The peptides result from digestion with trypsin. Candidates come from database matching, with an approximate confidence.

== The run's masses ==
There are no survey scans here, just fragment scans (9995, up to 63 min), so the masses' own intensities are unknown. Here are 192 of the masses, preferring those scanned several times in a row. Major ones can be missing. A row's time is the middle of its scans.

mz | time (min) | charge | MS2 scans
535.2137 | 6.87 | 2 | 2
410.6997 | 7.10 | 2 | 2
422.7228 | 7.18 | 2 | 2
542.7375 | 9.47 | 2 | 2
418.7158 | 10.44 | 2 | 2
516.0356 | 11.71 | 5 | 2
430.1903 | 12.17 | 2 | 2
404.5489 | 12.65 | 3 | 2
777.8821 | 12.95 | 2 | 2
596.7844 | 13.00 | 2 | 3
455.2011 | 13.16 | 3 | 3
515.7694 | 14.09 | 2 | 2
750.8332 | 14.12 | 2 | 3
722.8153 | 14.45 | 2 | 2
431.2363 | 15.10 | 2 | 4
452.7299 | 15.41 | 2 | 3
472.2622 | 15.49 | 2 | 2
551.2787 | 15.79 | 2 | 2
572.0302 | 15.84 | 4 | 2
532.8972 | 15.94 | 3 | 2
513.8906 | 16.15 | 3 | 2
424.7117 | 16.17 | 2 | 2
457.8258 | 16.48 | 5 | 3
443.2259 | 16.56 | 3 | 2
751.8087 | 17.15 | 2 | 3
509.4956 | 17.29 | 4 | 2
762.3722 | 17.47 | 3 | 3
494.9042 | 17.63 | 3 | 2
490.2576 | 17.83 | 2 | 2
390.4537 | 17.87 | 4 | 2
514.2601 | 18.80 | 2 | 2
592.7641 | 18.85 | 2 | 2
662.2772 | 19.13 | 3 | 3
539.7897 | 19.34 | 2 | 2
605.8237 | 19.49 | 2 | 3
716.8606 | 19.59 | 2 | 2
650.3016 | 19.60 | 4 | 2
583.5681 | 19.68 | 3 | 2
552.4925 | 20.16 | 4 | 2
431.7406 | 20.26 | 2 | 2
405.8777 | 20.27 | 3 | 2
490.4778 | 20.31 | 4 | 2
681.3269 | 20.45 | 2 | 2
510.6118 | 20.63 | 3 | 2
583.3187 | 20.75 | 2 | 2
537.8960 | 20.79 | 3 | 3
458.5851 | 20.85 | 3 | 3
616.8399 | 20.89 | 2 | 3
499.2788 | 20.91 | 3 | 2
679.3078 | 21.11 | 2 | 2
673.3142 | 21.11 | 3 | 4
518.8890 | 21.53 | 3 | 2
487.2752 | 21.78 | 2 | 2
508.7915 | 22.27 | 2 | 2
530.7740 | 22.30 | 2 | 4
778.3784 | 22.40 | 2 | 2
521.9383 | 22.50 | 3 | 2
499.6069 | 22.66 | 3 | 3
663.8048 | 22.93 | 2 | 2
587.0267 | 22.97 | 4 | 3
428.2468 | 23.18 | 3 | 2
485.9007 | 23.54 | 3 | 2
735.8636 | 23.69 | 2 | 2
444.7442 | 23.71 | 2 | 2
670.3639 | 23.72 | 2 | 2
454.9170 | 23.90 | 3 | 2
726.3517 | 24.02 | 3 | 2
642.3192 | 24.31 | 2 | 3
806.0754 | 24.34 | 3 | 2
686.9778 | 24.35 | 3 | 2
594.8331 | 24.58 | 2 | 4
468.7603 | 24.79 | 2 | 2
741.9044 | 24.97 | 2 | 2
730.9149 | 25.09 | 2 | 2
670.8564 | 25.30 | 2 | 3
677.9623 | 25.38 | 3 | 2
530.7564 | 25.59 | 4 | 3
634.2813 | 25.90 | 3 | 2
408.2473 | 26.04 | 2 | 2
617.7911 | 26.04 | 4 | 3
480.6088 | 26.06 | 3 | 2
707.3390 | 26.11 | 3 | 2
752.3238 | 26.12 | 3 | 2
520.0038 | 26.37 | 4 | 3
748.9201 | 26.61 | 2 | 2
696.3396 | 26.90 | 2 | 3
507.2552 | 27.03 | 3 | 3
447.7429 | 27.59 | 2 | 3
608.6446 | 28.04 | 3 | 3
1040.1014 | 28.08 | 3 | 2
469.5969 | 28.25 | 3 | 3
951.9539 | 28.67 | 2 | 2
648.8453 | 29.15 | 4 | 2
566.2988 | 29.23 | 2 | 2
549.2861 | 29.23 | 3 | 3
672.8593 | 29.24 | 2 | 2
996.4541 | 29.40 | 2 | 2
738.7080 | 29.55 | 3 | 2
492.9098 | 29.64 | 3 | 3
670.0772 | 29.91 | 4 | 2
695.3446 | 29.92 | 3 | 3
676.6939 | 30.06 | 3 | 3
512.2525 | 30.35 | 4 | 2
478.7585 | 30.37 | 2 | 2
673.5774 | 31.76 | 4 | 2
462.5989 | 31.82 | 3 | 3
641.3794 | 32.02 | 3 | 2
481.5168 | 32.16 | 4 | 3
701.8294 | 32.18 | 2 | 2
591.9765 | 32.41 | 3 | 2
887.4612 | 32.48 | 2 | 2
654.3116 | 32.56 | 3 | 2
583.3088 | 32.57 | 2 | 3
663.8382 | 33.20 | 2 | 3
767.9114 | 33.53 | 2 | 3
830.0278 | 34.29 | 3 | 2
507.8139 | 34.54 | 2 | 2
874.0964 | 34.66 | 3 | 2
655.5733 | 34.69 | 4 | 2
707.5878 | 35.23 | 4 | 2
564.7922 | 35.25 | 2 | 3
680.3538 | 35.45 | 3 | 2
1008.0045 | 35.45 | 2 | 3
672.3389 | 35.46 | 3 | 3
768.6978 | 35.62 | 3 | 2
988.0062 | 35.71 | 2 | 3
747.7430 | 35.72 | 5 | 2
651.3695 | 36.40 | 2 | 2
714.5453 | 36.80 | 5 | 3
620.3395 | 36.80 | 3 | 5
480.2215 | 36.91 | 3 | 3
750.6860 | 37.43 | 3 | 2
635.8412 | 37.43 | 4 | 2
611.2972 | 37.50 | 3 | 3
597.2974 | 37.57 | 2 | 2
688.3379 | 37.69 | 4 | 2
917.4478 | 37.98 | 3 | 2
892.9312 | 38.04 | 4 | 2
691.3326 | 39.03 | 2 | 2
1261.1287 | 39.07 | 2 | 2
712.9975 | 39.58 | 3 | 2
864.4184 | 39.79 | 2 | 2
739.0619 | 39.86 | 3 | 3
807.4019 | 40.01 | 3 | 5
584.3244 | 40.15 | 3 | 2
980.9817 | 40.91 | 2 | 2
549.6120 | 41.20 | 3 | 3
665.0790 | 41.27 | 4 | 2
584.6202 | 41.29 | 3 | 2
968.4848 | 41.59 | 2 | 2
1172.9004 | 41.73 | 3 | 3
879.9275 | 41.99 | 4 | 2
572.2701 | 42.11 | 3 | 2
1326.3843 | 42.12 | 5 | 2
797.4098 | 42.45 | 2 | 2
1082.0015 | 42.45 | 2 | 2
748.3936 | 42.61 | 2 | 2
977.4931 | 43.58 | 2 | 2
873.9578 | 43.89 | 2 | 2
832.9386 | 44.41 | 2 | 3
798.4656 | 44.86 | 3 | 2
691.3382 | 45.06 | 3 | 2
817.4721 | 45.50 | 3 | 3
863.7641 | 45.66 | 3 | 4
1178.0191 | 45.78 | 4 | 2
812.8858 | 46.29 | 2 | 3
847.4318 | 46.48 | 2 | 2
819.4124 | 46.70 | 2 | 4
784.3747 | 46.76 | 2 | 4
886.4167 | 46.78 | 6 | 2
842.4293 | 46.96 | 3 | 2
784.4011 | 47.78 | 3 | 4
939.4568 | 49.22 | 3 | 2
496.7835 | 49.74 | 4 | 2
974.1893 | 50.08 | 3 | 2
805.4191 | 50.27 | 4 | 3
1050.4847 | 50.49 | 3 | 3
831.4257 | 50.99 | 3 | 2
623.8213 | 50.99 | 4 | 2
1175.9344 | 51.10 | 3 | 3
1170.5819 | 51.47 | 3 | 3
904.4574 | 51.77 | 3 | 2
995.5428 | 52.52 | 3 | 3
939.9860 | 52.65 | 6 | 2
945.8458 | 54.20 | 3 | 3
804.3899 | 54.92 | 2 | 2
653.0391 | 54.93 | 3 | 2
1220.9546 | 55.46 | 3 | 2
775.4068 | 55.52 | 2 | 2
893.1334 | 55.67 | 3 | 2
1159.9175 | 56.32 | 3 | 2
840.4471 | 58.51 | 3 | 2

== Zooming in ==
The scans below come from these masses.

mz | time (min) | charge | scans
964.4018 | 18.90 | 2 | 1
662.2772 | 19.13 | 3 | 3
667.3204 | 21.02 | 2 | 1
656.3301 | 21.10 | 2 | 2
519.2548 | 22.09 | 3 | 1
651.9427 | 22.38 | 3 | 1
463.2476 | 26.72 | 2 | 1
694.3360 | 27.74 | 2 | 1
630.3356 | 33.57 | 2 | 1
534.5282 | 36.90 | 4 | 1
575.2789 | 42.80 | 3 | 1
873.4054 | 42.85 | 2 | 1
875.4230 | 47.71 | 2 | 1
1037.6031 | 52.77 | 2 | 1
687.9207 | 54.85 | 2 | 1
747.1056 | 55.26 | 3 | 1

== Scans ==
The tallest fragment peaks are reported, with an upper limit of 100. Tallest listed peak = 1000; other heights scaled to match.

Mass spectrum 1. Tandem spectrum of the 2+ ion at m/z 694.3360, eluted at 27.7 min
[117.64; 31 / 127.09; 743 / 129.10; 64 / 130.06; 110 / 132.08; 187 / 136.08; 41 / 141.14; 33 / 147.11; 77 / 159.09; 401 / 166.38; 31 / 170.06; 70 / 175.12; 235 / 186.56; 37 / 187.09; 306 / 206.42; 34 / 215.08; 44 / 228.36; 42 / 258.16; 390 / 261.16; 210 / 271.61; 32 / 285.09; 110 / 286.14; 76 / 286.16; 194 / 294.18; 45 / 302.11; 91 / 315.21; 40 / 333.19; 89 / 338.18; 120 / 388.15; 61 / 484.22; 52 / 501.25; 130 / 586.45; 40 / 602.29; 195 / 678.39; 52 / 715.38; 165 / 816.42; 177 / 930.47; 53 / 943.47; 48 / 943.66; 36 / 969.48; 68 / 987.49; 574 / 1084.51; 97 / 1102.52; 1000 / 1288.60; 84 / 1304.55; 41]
What it could be: {"VWDGNTLTYYR": "very strong, 99%"}
Fragment assignments:
- imm Y, 136.08
- imm W, 159.09
- y1, 175.12
- a2, 258.16
- b2, 286.16
- WD internal, 302.11
- y2, 338.18
- DGNT internal, 388.15
- y3-17, 484.22
- y3, 501.25
- y4, 602.29
- y5, 715.38
- y6, 816.42
- y7, 930.47
- y8-18, 969.48
- y8, 987.49
- y9-18, 1084.51
- y9, 1102.52
- y10, 1288.60

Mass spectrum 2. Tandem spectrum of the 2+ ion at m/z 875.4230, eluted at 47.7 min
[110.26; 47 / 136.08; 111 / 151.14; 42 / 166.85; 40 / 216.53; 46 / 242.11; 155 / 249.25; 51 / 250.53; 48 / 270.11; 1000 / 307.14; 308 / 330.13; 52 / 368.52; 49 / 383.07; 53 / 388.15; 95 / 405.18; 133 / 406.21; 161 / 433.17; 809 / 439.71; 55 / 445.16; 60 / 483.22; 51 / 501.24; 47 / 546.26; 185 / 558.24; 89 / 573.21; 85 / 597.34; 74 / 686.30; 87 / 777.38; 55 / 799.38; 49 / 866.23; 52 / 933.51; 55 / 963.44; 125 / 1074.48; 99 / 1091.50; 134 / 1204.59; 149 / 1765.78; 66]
What it could be: {"(+26)-ENYLIQDAEEIVC(cam)K": "strong, 90%"}
Fragment assignments:
- imm Y, 136.08
- a2, 242.11
- b2, 270.11
- y2, 307.14
- AEE internal, 330.13
- a3, 405.18
- y3, 406.21
- b3, 433.17
- DAEE internal, 445.16
- b4, 546.26
- y6, 777.38
- y8, 963.44
- y9-17, 1074.48
- y9, 1091.50
- y10, 1204.59

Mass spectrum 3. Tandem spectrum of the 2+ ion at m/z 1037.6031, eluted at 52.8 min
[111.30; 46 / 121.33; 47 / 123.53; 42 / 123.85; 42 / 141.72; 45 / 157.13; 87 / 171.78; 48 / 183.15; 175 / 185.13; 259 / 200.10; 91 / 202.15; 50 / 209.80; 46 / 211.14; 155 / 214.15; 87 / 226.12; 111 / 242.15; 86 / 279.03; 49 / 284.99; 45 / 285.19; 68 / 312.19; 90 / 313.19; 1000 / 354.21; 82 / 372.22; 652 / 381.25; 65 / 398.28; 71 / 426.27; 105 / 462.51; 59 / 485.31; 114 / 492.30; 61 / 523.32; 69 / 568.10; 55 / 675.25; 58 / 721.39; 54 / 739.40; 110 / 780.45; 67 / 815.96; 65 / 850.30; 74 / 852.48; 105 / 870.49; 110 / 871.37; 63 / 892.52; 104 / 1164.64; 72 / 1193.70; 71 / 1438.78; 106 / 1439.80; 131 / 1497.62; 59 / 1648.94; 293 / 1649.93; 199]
What it could be: {"IAQLPLTGSTSIIFFLPQK": "very strong, 99%"}
Fragment assignments:
- a2, 157.13
- LP-28 internal, 183.15
- b2, 185.13
- AQ internal, 200.10
- LP internal, 211.14
- QL-28 internal, 214.15
- PQ internal, 226.12
- QL internal, 242.15
- a3, 285.19
- PLT internal, 312.19
- b3, 313.19
- y3-18, 354.21
- y3, 372.22
- a4, 398.28
- b4, 426.27
- y4, 485.31
- b5, 523.32
- y15-18^2+, 815.96
- y7, 892.52
- y10, 1193.70
- y13, 1438.78
- y15, 1648.94

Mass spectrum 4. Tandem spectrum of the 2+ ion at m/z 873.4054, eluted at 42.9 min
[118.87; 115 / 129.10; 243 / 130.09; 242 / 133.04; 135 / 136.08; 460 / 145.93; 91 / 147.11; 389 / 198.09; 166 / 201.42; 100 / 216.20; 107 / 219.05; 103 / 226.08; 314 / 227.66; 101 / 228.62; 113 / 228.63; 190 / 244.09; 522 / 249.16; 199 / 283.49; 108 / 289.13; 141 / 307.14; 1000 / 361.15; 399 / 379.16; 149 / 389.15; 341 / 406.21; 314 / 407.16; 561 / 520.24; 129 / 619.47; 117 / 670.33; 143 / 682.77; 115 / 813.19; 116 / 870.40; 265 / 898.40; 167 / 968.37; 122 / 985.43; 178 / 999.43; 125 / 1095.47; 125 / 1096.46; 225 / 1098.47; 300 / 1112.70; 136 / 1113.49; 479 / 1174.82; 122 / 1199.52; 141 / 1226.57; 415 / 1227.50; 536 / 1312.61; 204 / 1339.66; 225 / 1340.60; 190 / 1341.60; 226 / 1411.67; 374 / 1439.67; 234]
What it could be: {"ENYLIQDAEEIVC(cam)K and a sodium ion in place of a proton (+21.982 Da), position not fixed by the fragments": "strong, 90%"}
Fragment assignments:
- y1-18, 129.10
- y1-17, 130.09
- imm C(cam), 133.04
- imm Y, 136.08
- y1, 147.11
- b2-18, 226.08
- b2, 244.09
- y2-18, 289.13
- y2, 307.14
- a3, 379.16
- b3-18, 389.15
- y3, 406.21
- b3, 407.16
- b4, 520.24
- y5, 670.33
- y7, 870.40
- y8, 985.43
- y9-18, 1095.47
- y9-17, 1096.46
- y9, 1113.49
- a10, 1199.52
- y10, 1226.57
- b10, 1227.50
- a11, 1312.61
- y11, 1339.66
- b11, 1340.60
- b11 iso1, 1341.60
- a12, 1411.67
- b12, 1439.67

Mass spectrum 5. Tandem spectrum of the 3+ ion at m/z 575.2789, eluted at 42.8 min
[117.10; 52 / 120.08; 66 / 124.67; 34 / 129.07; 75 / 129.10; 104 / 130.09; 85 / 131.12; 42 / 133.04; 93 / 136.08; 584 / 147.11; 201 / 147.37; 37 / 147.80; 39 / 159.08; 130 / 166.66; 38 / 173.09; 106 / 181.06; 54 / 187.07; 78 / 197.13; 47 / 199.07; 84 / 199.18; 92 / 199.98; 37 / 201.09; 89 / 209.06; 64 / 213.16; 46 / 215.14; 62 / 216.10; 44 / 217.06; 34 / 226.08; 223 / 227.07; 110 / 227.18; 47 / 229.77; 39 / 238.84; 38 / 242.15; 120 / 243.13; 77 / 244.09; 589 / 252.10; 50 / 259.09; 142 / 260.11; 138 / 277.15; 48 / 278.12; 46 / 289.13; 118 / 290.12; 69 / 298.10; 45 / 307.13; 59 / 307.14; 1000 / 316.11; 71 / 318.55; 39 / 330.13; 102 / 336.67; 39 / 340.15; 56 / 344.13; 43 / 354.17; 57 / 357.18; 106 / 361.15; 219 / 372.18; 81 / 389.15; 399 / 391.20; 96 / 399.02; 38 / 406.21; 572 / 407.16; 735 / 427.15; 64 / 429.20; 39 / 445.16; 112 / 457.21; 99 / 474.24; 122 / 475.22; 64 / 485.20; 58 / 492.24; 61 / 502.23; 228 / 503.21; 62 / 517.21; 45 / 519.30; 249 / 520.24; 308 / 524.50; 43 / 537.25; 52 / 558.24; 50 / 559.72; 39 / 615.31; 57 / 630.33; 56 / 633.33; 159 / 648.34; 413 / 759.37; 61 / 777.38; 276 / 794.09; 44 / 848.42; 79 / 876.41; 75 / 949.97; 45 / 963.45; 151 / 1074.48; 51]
Compared with scan 4, this peptide measures about 21.98 Da lighter. The peaks in common include scan 4's b2, b3, b4, y1, y2 and y3. Shifted by that mass: that scan's y5 to 648.34, y7 to 848.42, y8 to 963.45.
What it could be: {"ENYLIQDAEEIVC(cam)K": "very strong, 99%"}
Fragment assignments:
- y1-18, 129.10
- y1-17, 130.09
- imm C(cam), 133.04
- imm Y, 136.08
- y1, 147.11
- DA-28 internal, 159.08
- AE-28 internal, 173.09
- DA internal, 187.07
- LI-28 internal, 199.18
- AE internal, 201.09
- IV internal, 213.16
- EI-28 internal, 215.14
- a2, 216.10
- b2-18, 226.08
- b2-17, 227.07
- LI internal, 227.18
- IQ internal, 242.15
- EI internal, 243.13
- b2, 244.09
- EE internal, 259.09
- VC(cam) internal, 260.11
- YL internal, 277.15
- NY internal, 278.12
- y2-18, 289.13
- y2-17, 290.12
- DAE-18 internal, 298.10
- y2, 307.14
- DAE internal, 316.11
- AEE internal, 330.13
- EEI-18 internal, 354.17
- IQD internal, 357.18
- EEI internal, 372.18
- b3-18, 389.15
- NYL internal, 391.20
- y3, 406.21
- b3, 407.16
- DAEE internal, 445.16
- a4, 492.24
- b4-18, 502.23
- b4-17, 503.21
- y4, 519.30
- b4, 520.24
- y9-18^2+, 537.25
- b5-18, 615.31
- y5-18, 630.33
- b5, 633.33
- y5, 648.34
- y6-18, 759.37
- y6, 777.38
- y7, 848.42
- b7, 876.41
- y8, 963.45
- y9-17, 1074.48

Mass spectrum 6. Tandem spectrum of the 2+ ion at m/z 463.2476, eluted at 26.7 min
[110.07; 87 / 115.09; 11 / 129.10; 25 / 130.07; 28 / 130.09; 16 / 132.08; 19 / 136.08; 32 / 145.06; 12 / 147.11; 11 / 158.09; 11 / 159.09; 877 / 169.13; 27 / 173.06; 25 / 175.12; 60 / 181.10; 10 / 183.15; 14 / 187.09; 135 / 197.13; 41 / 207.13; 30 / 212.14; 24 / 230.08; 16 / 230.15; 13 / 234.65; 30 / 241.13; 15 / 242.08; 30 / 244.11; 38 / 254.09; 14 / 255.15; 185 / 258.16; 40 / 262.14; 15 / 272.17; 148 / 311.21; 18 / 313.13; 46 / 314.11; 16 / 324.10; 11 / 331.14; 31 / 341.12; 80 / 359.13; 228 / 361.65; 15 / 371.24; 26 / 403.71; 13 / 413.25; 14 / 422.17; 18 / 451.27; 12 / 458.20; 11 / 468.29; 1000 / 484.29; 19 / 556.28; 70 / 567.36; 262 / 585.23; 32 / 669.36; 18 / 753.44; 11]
What it could be: {"DGWVPVPR": "very strong, 99%"}
Fragment assignments:
- a2, 145.06
- y1-17, 158.09
- imm W, 159.09
- VP-28 internal, 169.13
- b2, 173.06
- y1, 175.12
- VP internal, 197.13
- y4^2+, 234.65
- GW internal, 244.11
- y2-17, 255.15
- y2, 272.17
- a3, 331.14
- b3-18, 341.12
- b3, 359.13
- y3, 371.24
- y4-17, 451.27
- b4, 458.20
- y4, 468.29
- y5, 567.36
- y6, 753.44

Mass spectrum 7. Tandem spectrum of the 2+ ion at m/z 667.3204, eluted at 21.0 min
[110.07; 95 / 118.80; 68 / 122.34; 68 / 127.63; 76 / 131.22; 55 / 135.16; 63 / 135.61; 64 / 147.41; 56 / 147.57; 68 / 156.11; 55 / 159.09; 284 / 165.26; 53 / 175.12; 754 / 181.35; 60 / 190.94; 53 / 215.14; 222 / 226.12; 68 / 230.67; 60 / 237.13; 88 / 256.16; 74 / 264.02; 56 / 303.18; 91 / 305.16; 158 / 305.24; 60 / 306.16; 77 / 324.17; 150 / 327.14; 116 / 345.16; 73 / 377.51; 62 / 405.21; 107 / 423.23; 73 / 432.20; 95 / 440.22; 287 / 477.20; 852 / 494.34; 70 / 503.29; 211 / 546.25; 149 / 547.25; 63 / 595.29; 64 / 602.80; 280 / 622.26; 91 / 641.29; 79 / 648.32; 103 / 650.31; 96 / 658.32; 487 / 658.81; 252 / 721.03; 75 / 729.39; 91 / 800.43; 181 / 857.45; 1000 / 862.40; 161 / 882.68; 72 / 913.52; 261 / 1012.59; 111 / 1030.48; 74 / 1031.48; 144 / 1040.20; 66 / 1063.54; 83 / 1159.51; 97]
What it could be: not identified

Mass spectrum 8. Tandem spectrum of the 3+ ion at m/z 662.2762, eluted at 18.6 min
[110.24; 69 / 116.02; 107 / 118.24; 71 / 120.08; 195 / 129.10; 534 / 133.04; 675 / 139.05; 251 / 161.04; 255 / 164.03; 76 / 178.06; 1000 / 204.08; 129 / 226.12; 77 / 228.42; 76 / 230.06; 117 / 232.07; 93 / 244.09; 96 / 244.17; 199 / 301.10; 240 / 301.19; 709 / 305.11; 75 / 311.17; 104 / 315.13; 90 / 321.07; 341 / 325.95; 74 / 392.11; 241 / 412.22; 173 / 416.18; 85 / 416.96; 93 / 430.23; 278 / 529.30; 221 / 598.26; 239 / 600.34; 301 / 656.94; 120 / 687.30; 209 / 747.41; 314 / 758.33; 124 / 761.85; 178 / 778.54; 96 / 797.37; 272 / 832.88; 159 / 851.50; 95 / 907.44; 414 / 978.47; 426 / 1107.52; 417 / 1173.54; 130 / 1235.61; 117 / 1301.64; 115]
What it could be: {"C(cam)C(cam)AAD(cam)DKEAC(cam)FAVEGPK": "very weak, 30%", "C(cam)C(cam)AADD(cam)KEAC(cam)FAVEGPK": "very weak, 30%", "C(cam)C(cam)AADDK(cam)EAC(cam)FAVEGPK": "very weak, 10%"}
Fragment assignments (first sequence):
- imm F, 120.08
- y1-18, 129.10
- a1, 133.04
- C(cam)A-28 internal, 204.08
- C(cam)A internal, 232.07
- AD(cam) internal, 244.09
- y2, 244.17
- y3, 301.19
- AAD(cam) internal, 315.13
- b2, 321.07
- b3, 392.11
- y4-18, 412.22
- D(cam)DK internal, 416.18
- y4, 430.23
- y5, 529.30
- y6, 600.34
- y7, 747.41
- y13^2+, 761.85
- y14^2+, 797.37
- y15^2+, 832.88
- y8, 907.44
- y9, 978.47
- y10, 1107.52
- y11, 1235.61

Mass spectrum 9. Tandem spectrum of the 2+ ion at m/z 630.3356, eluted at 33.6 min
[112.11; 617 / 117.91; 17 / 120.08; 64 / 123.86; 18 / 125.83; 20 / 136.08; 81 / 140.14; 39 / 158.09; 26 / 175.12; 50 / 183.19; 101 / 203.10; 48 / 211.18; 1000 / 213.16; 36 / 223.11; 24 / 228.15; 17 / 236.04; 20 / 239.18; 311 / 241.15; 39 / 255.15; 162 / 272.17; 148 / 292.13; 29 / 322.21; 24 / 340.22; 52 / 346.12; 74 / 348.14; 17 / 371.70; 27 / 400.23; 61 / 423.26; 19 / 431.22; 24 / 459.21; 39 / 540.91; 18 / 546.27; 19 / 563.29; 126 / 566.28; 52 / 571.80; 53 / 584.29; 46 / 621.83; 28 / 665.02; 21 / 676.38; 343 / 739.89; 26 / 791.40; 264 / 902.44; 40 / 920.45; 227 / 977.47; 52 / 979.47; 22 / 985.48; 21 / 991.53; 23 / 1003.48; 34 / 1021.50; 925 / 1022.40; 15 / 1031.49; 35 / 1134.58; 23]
What it could be: {"(+26)-VLTEDIYQPR": "strong, 85%"}
Fragment assignments:
- imm Y, 136.08
- y1-17, 158.09
- y1, 175.12
- a2, 211.18
- b2, 239.18
- y2-17, 255.15
- y2, 272.17
- YQ internal, 292.13
- b3-18, 322.21
- b3, 340.22
- TED internal, 346.12
- y3, 400.23
- LTED internal, 459.21
- y4-17, 546.27
- y4, 563.29
- b5-18, 566.28
- b5, 584.29
- y5, 676.38
- y6, 791.40
- y7-18, 902.44
- y7, 920.45
- y8-18, 1003.48
- y8, 1021.50
- y9, 1134.58

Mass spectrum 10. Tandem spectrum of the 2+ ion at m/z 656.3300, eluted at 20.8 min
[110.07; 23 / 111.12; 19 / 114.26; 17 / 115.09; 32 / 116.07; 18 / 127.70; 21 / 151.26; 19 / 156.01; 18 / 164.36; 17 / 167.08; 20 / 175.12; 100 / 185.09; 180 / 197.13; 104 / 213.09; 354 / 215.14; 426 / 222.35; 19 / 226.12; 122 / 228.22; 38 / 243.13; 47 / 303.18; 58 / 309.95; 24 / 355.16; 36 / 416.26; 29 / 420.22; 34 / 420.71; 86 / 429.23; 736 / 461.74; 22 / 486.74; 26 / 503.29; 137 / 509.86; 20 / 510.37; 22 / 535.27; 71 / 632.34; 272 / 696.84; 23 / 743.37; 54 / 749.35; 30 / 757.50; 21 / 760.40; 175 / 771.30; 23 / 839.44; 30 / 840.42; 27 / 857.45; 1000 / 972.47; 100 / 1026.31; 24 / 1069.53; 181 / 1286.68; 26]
What it could be: {"ELPDPQESIQR": "very strong, 99%"}
Fragment assignments:
- y1, 175.12
- PD-28 internal, 185.09
- PD internal, 213.09
- a2, 215.14
- PQ internal, 226.12
- b2, 243.13
- y2, 303.18
- PQE internal, 355.16
- y3, 416.26
- y7-18^2+, 420.22
- y7-17^2+, 420.71
- y7^2+, 429.23
- y8^2+, 486.74
- y4, 503.29
- y9^2+, 535.27
- y5, 632.34
- y6-17, 743.37
- y6, 760.40
- y7-18, 839.44
- y7-17, 840.42
- y7, 857.45
- y8, 972.47
- y9, 1069.53

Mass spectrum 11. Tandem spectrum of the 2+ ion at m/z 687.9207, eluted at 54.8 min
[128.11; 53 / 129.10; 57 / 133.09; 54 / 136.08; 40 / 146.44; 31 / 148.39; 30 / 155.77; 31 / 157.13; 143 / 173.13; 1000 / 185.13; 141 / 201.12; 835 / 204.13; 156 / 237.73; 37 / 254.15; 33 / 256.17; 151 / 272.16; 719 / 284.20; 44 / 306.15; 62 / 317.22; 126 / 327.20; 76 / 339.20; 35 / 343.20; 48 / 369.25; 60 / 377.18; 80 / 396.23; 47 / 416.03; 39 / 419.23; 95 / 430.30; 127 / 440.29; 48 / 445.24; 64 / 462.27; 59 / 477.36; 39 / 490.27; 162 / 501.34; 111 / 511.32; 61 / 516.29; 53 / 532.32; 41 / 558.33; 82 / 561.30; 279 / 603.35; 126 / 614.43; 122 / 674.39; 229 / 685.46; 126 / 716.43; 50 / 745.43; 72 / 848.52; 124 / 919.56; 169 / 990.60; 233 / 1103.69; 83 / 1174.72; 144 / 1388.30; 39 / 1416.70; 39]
What it could be: {"TVAIAAYALALLGK": "very strong, 99%"}
Fragment assignments:
- y1-18, 129.10
- imm Y, 136.08
- AI-28 internal, 157.13
- a2, 173.13
- AI internal, 185.13
- b2, 201.12
- y2, 204.13
- b3-18, 254.15
- AIA internal, 256.17
- b3, 272.16
- VAI internal, 284.20
- AAY internal, 306.15
- y3, 317.22
- AIAA internal, 327.20
- ALAL internal, 369.25
- AAYA internal, 377.18
- IAAY internal, 419.23
- y4, 430.30
- y5, 501.34
- y6, 614.43
- y7, 685.46
- y8, 848.52
- y9, 919.56
- y10, 990.60
- y11, 1103.69
- y12, 1174.72

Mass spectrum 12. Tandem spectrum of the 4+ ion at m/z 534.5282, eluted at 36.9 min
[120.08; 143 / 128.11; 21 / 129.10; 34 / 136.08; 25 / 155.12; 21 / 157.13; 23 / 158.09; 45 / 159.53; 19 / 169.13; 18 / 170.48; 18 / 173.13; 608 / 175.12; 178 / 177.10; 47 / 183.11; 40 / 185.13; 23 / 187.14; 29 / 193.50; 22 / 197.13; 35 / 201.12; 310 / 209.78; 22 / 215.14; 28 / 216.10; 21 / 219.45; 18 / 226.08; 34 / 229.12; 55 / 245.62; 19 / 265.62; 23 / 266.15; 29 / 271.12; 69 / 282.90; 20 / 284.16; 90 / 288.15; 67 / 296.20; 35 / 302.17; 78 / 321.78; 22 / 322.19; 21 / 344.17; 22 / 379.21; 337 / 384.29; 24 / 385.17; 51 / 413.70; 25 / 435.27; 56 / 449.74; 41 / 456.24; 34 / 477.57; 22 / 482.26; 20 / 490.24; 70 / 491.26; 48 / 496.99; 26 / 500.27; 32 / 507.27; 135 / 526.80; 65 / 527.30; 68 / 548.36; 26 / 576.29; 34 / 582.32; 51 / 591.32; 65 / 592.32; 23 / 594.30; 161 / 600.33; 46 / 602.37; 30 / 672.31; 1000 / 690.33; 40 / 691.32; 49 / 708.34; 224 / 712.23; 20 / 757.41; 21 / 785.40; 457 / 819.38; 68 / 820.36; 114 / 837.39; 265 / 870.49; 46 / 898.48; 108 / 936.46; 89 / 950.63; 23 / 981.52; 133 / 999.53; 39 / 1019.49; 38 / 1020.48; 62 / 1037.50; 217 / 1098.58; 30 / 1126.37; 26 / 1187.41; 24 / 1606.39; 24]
What it could be: {"MRPATDILTVTVENSQGFR": "very strong, 99%"}
Fragment assignments:
- imm F, 120.08
- y1-17, 158.09
- TV-28 internal, 173.13
- y1, 175.12
- TV-18 internal, 183.11
- LT-28 internal, 187.14
- LT-18 internal, 197.13
- TV internal, 201.12
- LT internal, 215.14
- SQ internal, 216.10
- DI internal, 229.12
- y4-17^2+, 245.62
- b2-17, 271.12
- TVT-18 internal, 284.16
- b2, 288.15
- TVT internal, 302.17
- y2, 322.19
- y3, 379.21
- PATD internal, 385.17
- b8^2+, 449.74
- b4, 456.24
- y4-17, 490.24
- b9-18^2+, 491.26
- b9^2+, 500.27
- y4, 507.27
- y5-18, 576.29
- b11-18^2+, 591.32
- y5, 594.30
- b11^2+, 600.33
- b6, 672.31
- y6-18, 690.33
- y6-17, 691.32
- y6, 708.34
- b7, 785.40
- y7-18, 819.38
- y7-17, 820.36
- y7, 837.39
- a8, 870.49
- b8, 898.48
- y8, 936.46
- b9-18, 981.52
- b9, 999.53
- y9-18, 1019.49
- y9-17, 1020.48
- y9, 1037.50

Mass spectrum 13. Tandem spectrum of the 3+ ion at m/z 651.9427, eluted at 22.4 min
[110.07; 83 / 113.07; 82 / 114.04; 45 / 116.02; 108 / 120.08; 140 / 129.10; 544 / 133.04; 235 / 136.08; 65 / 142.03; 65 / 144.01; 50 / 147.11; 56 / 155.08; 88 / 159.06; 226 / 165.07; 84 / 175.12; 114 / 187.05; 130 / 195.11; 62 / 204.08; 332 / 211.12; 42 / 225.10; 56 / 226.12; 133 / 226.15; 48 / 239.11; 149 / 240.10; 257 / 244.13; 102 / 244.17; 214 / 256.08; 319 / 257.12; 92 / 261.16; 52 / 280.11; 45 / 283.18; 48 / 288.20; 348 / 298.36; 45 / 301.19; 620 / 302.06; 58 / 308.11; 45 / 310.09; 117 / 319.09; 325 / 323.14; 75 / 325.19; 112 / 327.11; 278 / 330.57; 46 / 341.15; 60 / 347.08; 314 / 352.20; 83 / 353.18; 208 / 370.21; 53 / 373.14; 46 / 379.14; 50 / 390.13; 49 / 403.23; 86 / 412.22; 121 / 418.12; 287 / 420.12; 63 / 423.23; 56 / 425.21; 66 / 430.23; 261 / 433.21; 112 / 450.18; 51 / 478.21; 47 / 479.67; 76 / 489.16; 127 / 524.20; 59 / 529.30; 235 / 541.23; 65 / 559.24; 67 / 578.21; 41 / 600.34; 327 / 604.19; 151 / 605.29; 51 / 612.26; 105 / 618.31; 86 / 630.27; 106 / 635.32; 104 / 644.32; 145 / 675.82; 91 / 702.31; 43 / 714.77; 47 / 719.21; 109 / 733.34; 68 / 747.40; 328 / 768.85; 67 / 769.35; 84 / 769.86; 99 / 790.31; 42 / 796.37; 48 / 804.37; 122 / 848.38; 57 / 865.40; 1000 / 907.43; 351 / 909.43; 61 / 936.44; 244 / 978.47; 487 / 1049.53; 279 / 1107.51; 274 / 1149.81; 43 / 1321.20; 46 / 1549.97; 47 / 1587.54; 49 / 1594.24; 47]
What it could be: {"(+26)-C(cam)C(cam)AADDKEAC(cam)FAVEGPK": "strong, 90%"}
Fragment assignments:
- imm F, 120.08
- y1-18, 129.10
- imm C(cam), 133.04
- y1, 147.11
- GP internal, 155.08
- a1, 159.06
- b1, 187.05
- y2-18, 226.15
- DK internal, 244.13
- y2, 244.17
- C(cam)F-28 internal, 280.11
- y3-18, 283.18
- y3, 301.19
- C(cam)F internal, 308.11
- a2, 319.09
- b2, 347.08
- AADD internal, 373.14
- AC(cam)F internal, 379.14
- a3, 390.13
- y4-18, 412.22
- b3, 418.12
- y4, 430.23
- AC(cam)FA internal, 450.18
- C(cam)FAV internal, 478.21
- b8-18^2+, 479.67
- b4, 489.16
- b9^2+, 524.20
- y5, 529.30
- y6, 600.34
- b5, 604.19
- y11^2+, 618.31
- y12^2+, 675.82
- b6, 719.21
- y13^2+, 733.34
- y7, 747.40
- y14^2+, 768.85
- y14^2+ iso1, 769.35
- y14^2+ iso2, 769.86
- y15^2+, 804.37
- y8, 907.43
- y9, 978.47
- y10, 1107.51

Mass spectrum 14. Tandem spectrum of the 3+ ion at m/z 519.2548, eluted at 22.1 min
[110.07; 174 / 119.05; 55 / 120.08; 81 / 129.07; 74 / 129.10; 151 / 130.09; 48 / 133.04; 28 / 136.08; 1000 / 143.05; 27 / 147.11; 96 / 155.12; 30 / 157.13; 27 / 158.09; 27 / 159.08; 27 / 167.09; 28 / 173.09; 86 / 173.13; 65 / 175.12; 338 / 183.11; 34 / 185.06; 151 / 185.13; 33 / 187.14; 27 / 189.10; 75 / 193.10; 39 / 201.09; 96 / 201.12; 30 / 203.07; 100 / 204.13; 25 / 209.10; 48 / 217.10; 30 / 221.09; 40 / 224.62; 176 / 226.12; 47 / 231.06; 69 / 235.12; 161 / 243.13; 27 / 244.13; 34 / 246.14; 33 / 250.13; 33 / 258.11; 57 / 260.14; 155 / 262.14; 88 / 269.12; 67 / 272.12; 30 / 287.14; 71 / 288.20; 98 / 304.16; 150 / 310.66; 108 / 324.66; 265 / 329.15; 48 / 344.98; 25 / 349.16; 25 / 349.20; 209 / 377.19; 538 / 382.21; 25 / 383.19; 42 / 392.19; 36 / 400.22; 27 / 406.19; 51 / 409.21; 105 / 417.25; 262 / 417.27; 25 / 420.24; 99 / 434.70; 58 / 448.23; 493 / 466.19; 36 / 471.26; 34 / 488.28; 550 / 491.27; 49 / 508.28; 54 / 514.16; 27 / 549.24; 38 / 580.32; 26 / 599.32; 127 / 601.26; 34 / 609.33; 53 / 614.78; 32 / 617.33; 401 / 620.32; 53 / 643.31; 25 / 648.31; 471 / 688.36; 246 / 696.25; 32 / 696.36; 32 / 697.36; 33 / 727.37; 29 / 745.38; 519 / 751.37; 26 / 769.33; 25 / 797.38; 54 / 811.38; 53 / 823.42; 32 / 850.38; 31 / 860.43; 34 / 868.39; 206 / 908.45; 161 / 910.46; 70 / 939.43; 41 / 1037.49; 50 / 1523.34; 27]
What it could be: {"(+26)-VGGHAAEYGAEALER": "strong, 90%"}
Fragment assignments:
- imm H, 110.07
- GA internal, 129.07
- imm Y, 136.08
- a2, 155.12
- AL-28 internal, 157.13
- y1-17, 158.09
- AE-28 internal, 173.09
- y1, 175.12
- b2, 183.11
- AL internal, 185.13
- b4^2+, 189.10
- YG-28 internal, 193.10
- AE internal, 201.09
- HA internal, 209.10
- YG internal, 221.09
- b5^2+, 224.62
- LE internal, 243.13
- GAE internal, 258.11
- b6^2+, 260.14
- AAE internal, 272.12
- y2-17, 287.14
- y2, 304.16
- b7^2+, 324.66
- GAEA internal, 329.15
- a4, 349.20
- b4, 377.19
- y3-17, 400.22
- b8^2+, 406.19
- y3, 417.25
- a5, 420.24
- b9^2+, 434.70
- b5, 448.23
- y4-17, 471.26
- y4, 488.28
- y5-18, 599.32
- y5, 617.33
- a7, 620.32
- b7, 648.31
- y6, 688.36
- y7-18, 727.37
- y7, 745.38
- b8, 811.38
- b9-18, 850.38
- b9, 868.39
- y8, 908.45
- b10, 939.43
- y9, 1037.49

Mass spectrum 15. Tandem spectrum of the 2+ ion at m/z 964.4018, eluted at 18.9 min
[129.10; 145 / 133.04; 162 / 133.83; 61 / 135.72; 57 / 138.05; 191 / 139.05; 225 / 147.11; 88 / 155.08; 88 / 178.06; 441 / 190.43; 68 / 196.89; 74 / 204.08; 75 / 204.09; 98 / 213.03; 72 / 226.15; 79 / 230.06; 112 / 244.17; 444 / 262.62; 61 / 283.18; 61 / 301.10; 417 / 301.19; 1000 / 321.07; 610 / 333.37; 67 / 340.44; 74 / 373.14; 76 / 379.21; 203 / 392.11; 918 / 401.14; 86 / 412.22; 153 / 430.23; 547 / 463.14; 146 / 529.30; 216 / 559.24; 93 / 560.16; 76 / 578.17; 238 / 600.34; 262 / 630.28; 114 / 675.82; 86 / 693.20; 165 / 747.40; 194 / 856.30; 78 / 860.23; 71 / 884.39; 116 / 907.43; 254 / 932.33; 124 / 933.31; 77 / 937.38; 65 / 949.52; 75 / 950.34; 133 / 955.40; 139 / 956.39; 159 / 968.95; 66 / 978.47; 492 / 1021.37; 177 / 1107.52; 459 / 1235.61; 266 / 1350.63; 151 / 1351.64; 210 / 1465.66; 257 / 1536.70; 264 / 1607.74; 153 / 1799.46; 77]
Compared with scan 13, the neutral mass is about 26.02 Da lighter. Recurring here: that scan's y4, y5, y6, y7, y8, y9, y10 and y12^2+. Shifted by that mass: that scan's b2 to 321.07, b3 to 392.11, b4 to 463.14, b5 to 578.17, b6 to 693.20.
What it could be: {"C(cam)C(cam)AADDKEAC(cam)FAVEGPK": "very strong, 99%"}
Fragment assignments:
- y1-18, 129.10
- a1, 133.04
- y1, 147.11
- GP internal, 155.08
- y2-18, 226.15
- y2, 244.17
- y3-18, 283.18
- y3, 301.19
- b2, 321.07
- AADD internal, 373.14
- b3, 392.11
- y4-18, 412.22
- y4, 430.23
- b4, 463.14
- y5, 529.30
- b5-18, 560.16
- b5, 578.17
- y6, 600.34
- y12^2+, 675.82
- b6, 693.20
- y7, 747.40
- y16^2+, 884.39
- y8, 907.43
- b8-18, 932.33
- b8-17, 933.31
- b8, 950.34
- parent-18^2+, 955.40
- y9, 978.47
- b9, 1021.37
- y10, 1107.52
- y11, 1235.61
- y12, 1350.63
- y12 iso1, 1351.64
- y13, 1465.66
- y14, 1536.70
- y15, 1607.74

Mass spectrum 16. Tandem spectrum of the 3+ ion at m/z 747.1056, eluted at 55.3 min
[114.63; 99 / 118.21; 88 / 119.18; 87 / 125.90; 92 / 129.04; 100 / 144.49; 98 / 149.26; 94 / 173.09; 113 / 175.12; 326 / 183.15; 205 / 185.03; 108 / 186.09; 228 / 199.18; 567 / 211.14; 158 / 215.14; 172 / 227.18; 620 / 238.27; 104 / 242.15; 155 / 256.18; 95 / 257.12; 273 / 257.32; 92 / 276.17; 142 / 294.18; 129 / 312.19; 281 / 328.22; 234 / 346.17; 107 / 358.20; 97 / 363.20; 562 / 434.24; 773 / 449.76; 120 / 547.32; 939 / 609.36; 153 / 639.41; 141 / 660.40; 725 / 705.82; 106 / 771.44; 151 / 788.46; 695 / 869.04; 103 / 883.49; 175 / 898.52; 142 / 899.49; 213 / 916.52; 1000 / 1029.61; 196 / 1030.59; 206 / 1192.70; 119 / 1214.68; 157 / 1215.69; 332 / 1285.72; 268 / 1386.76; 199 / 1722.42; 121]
What it could be: {"LLTPLTTLTAGQIQQLLASTR": "very strong, 99%"}
Fragment assignments:
- TA internal, 173.09
- y1, 175.12
- PL-28 internal, 183.15
- GQ internal, 186.09
- a2, 199.18
- PL internal, 211.14
- LT internal, 215.14
- b2, 227.18
- QI internal, 242.15
- QQ internal, 257.12
- y2, 276.17
- LTP-18 internal, 294.18
- LTP internal, 312.19
- b3, 328.22
- y3-17, 346.17
- y3, 363.20
- y4, 434.24
- y8-18^2+, 449.76
- y5, 547.32
- b6, 639.41
- y6, 660.40
- y7-17, 771.44
- y7, 788.46
- y8-17, 899.49
- y8, 916.52
- y9, 1029.61
- b12-18, 1192.70
- y11, 1214.68
- y12, 1285.72
- y13, 1386.76

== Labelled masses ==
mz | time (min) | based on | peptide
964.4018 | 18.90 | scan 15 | C(cam)C(cam)AADDKEAC(cam)FAVEGPK
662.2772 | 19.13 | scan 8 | C(cam)C(cam)AAD(cam)DKEAC(cam)FAVEGPK (only a guess)
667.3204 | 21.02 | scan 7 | unlabelled
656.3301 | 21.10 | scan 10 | ELPDPQESIQR
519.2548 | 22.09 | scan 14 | (+26)-VGGHAAEYGAEALER
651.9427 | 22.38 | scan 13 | (+26)-C(cam)C(cam)AADDKEAC(cam)FAVEGPK
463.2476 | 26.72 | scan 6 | DGWVPVPR
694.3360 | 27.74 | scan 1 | VWDGNTLTYYR
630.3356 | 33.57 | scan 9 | (+26)-VLTEDIYQPR
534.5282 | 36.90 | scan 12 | MRPATDILTVTVENSQGFR
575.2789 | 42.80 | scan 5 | ENYLIQDAEEIVC(cam)K
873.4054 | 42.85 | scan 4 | ENYLIQDAEEIVC(cam)K with a sodium ion in place of a proton (+21.982 Da) (unlocalised)
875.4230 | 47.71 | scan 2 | (+26)-ENYLIQDAEEIVC(cam)K
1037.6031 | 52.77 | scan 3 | IAQLPLTGSTSIIFFLPQK
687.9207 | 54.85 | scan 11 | TVAIAAYALALLGK
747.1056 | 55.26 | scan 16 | LLTPLTTLTAGQIQQLLASTR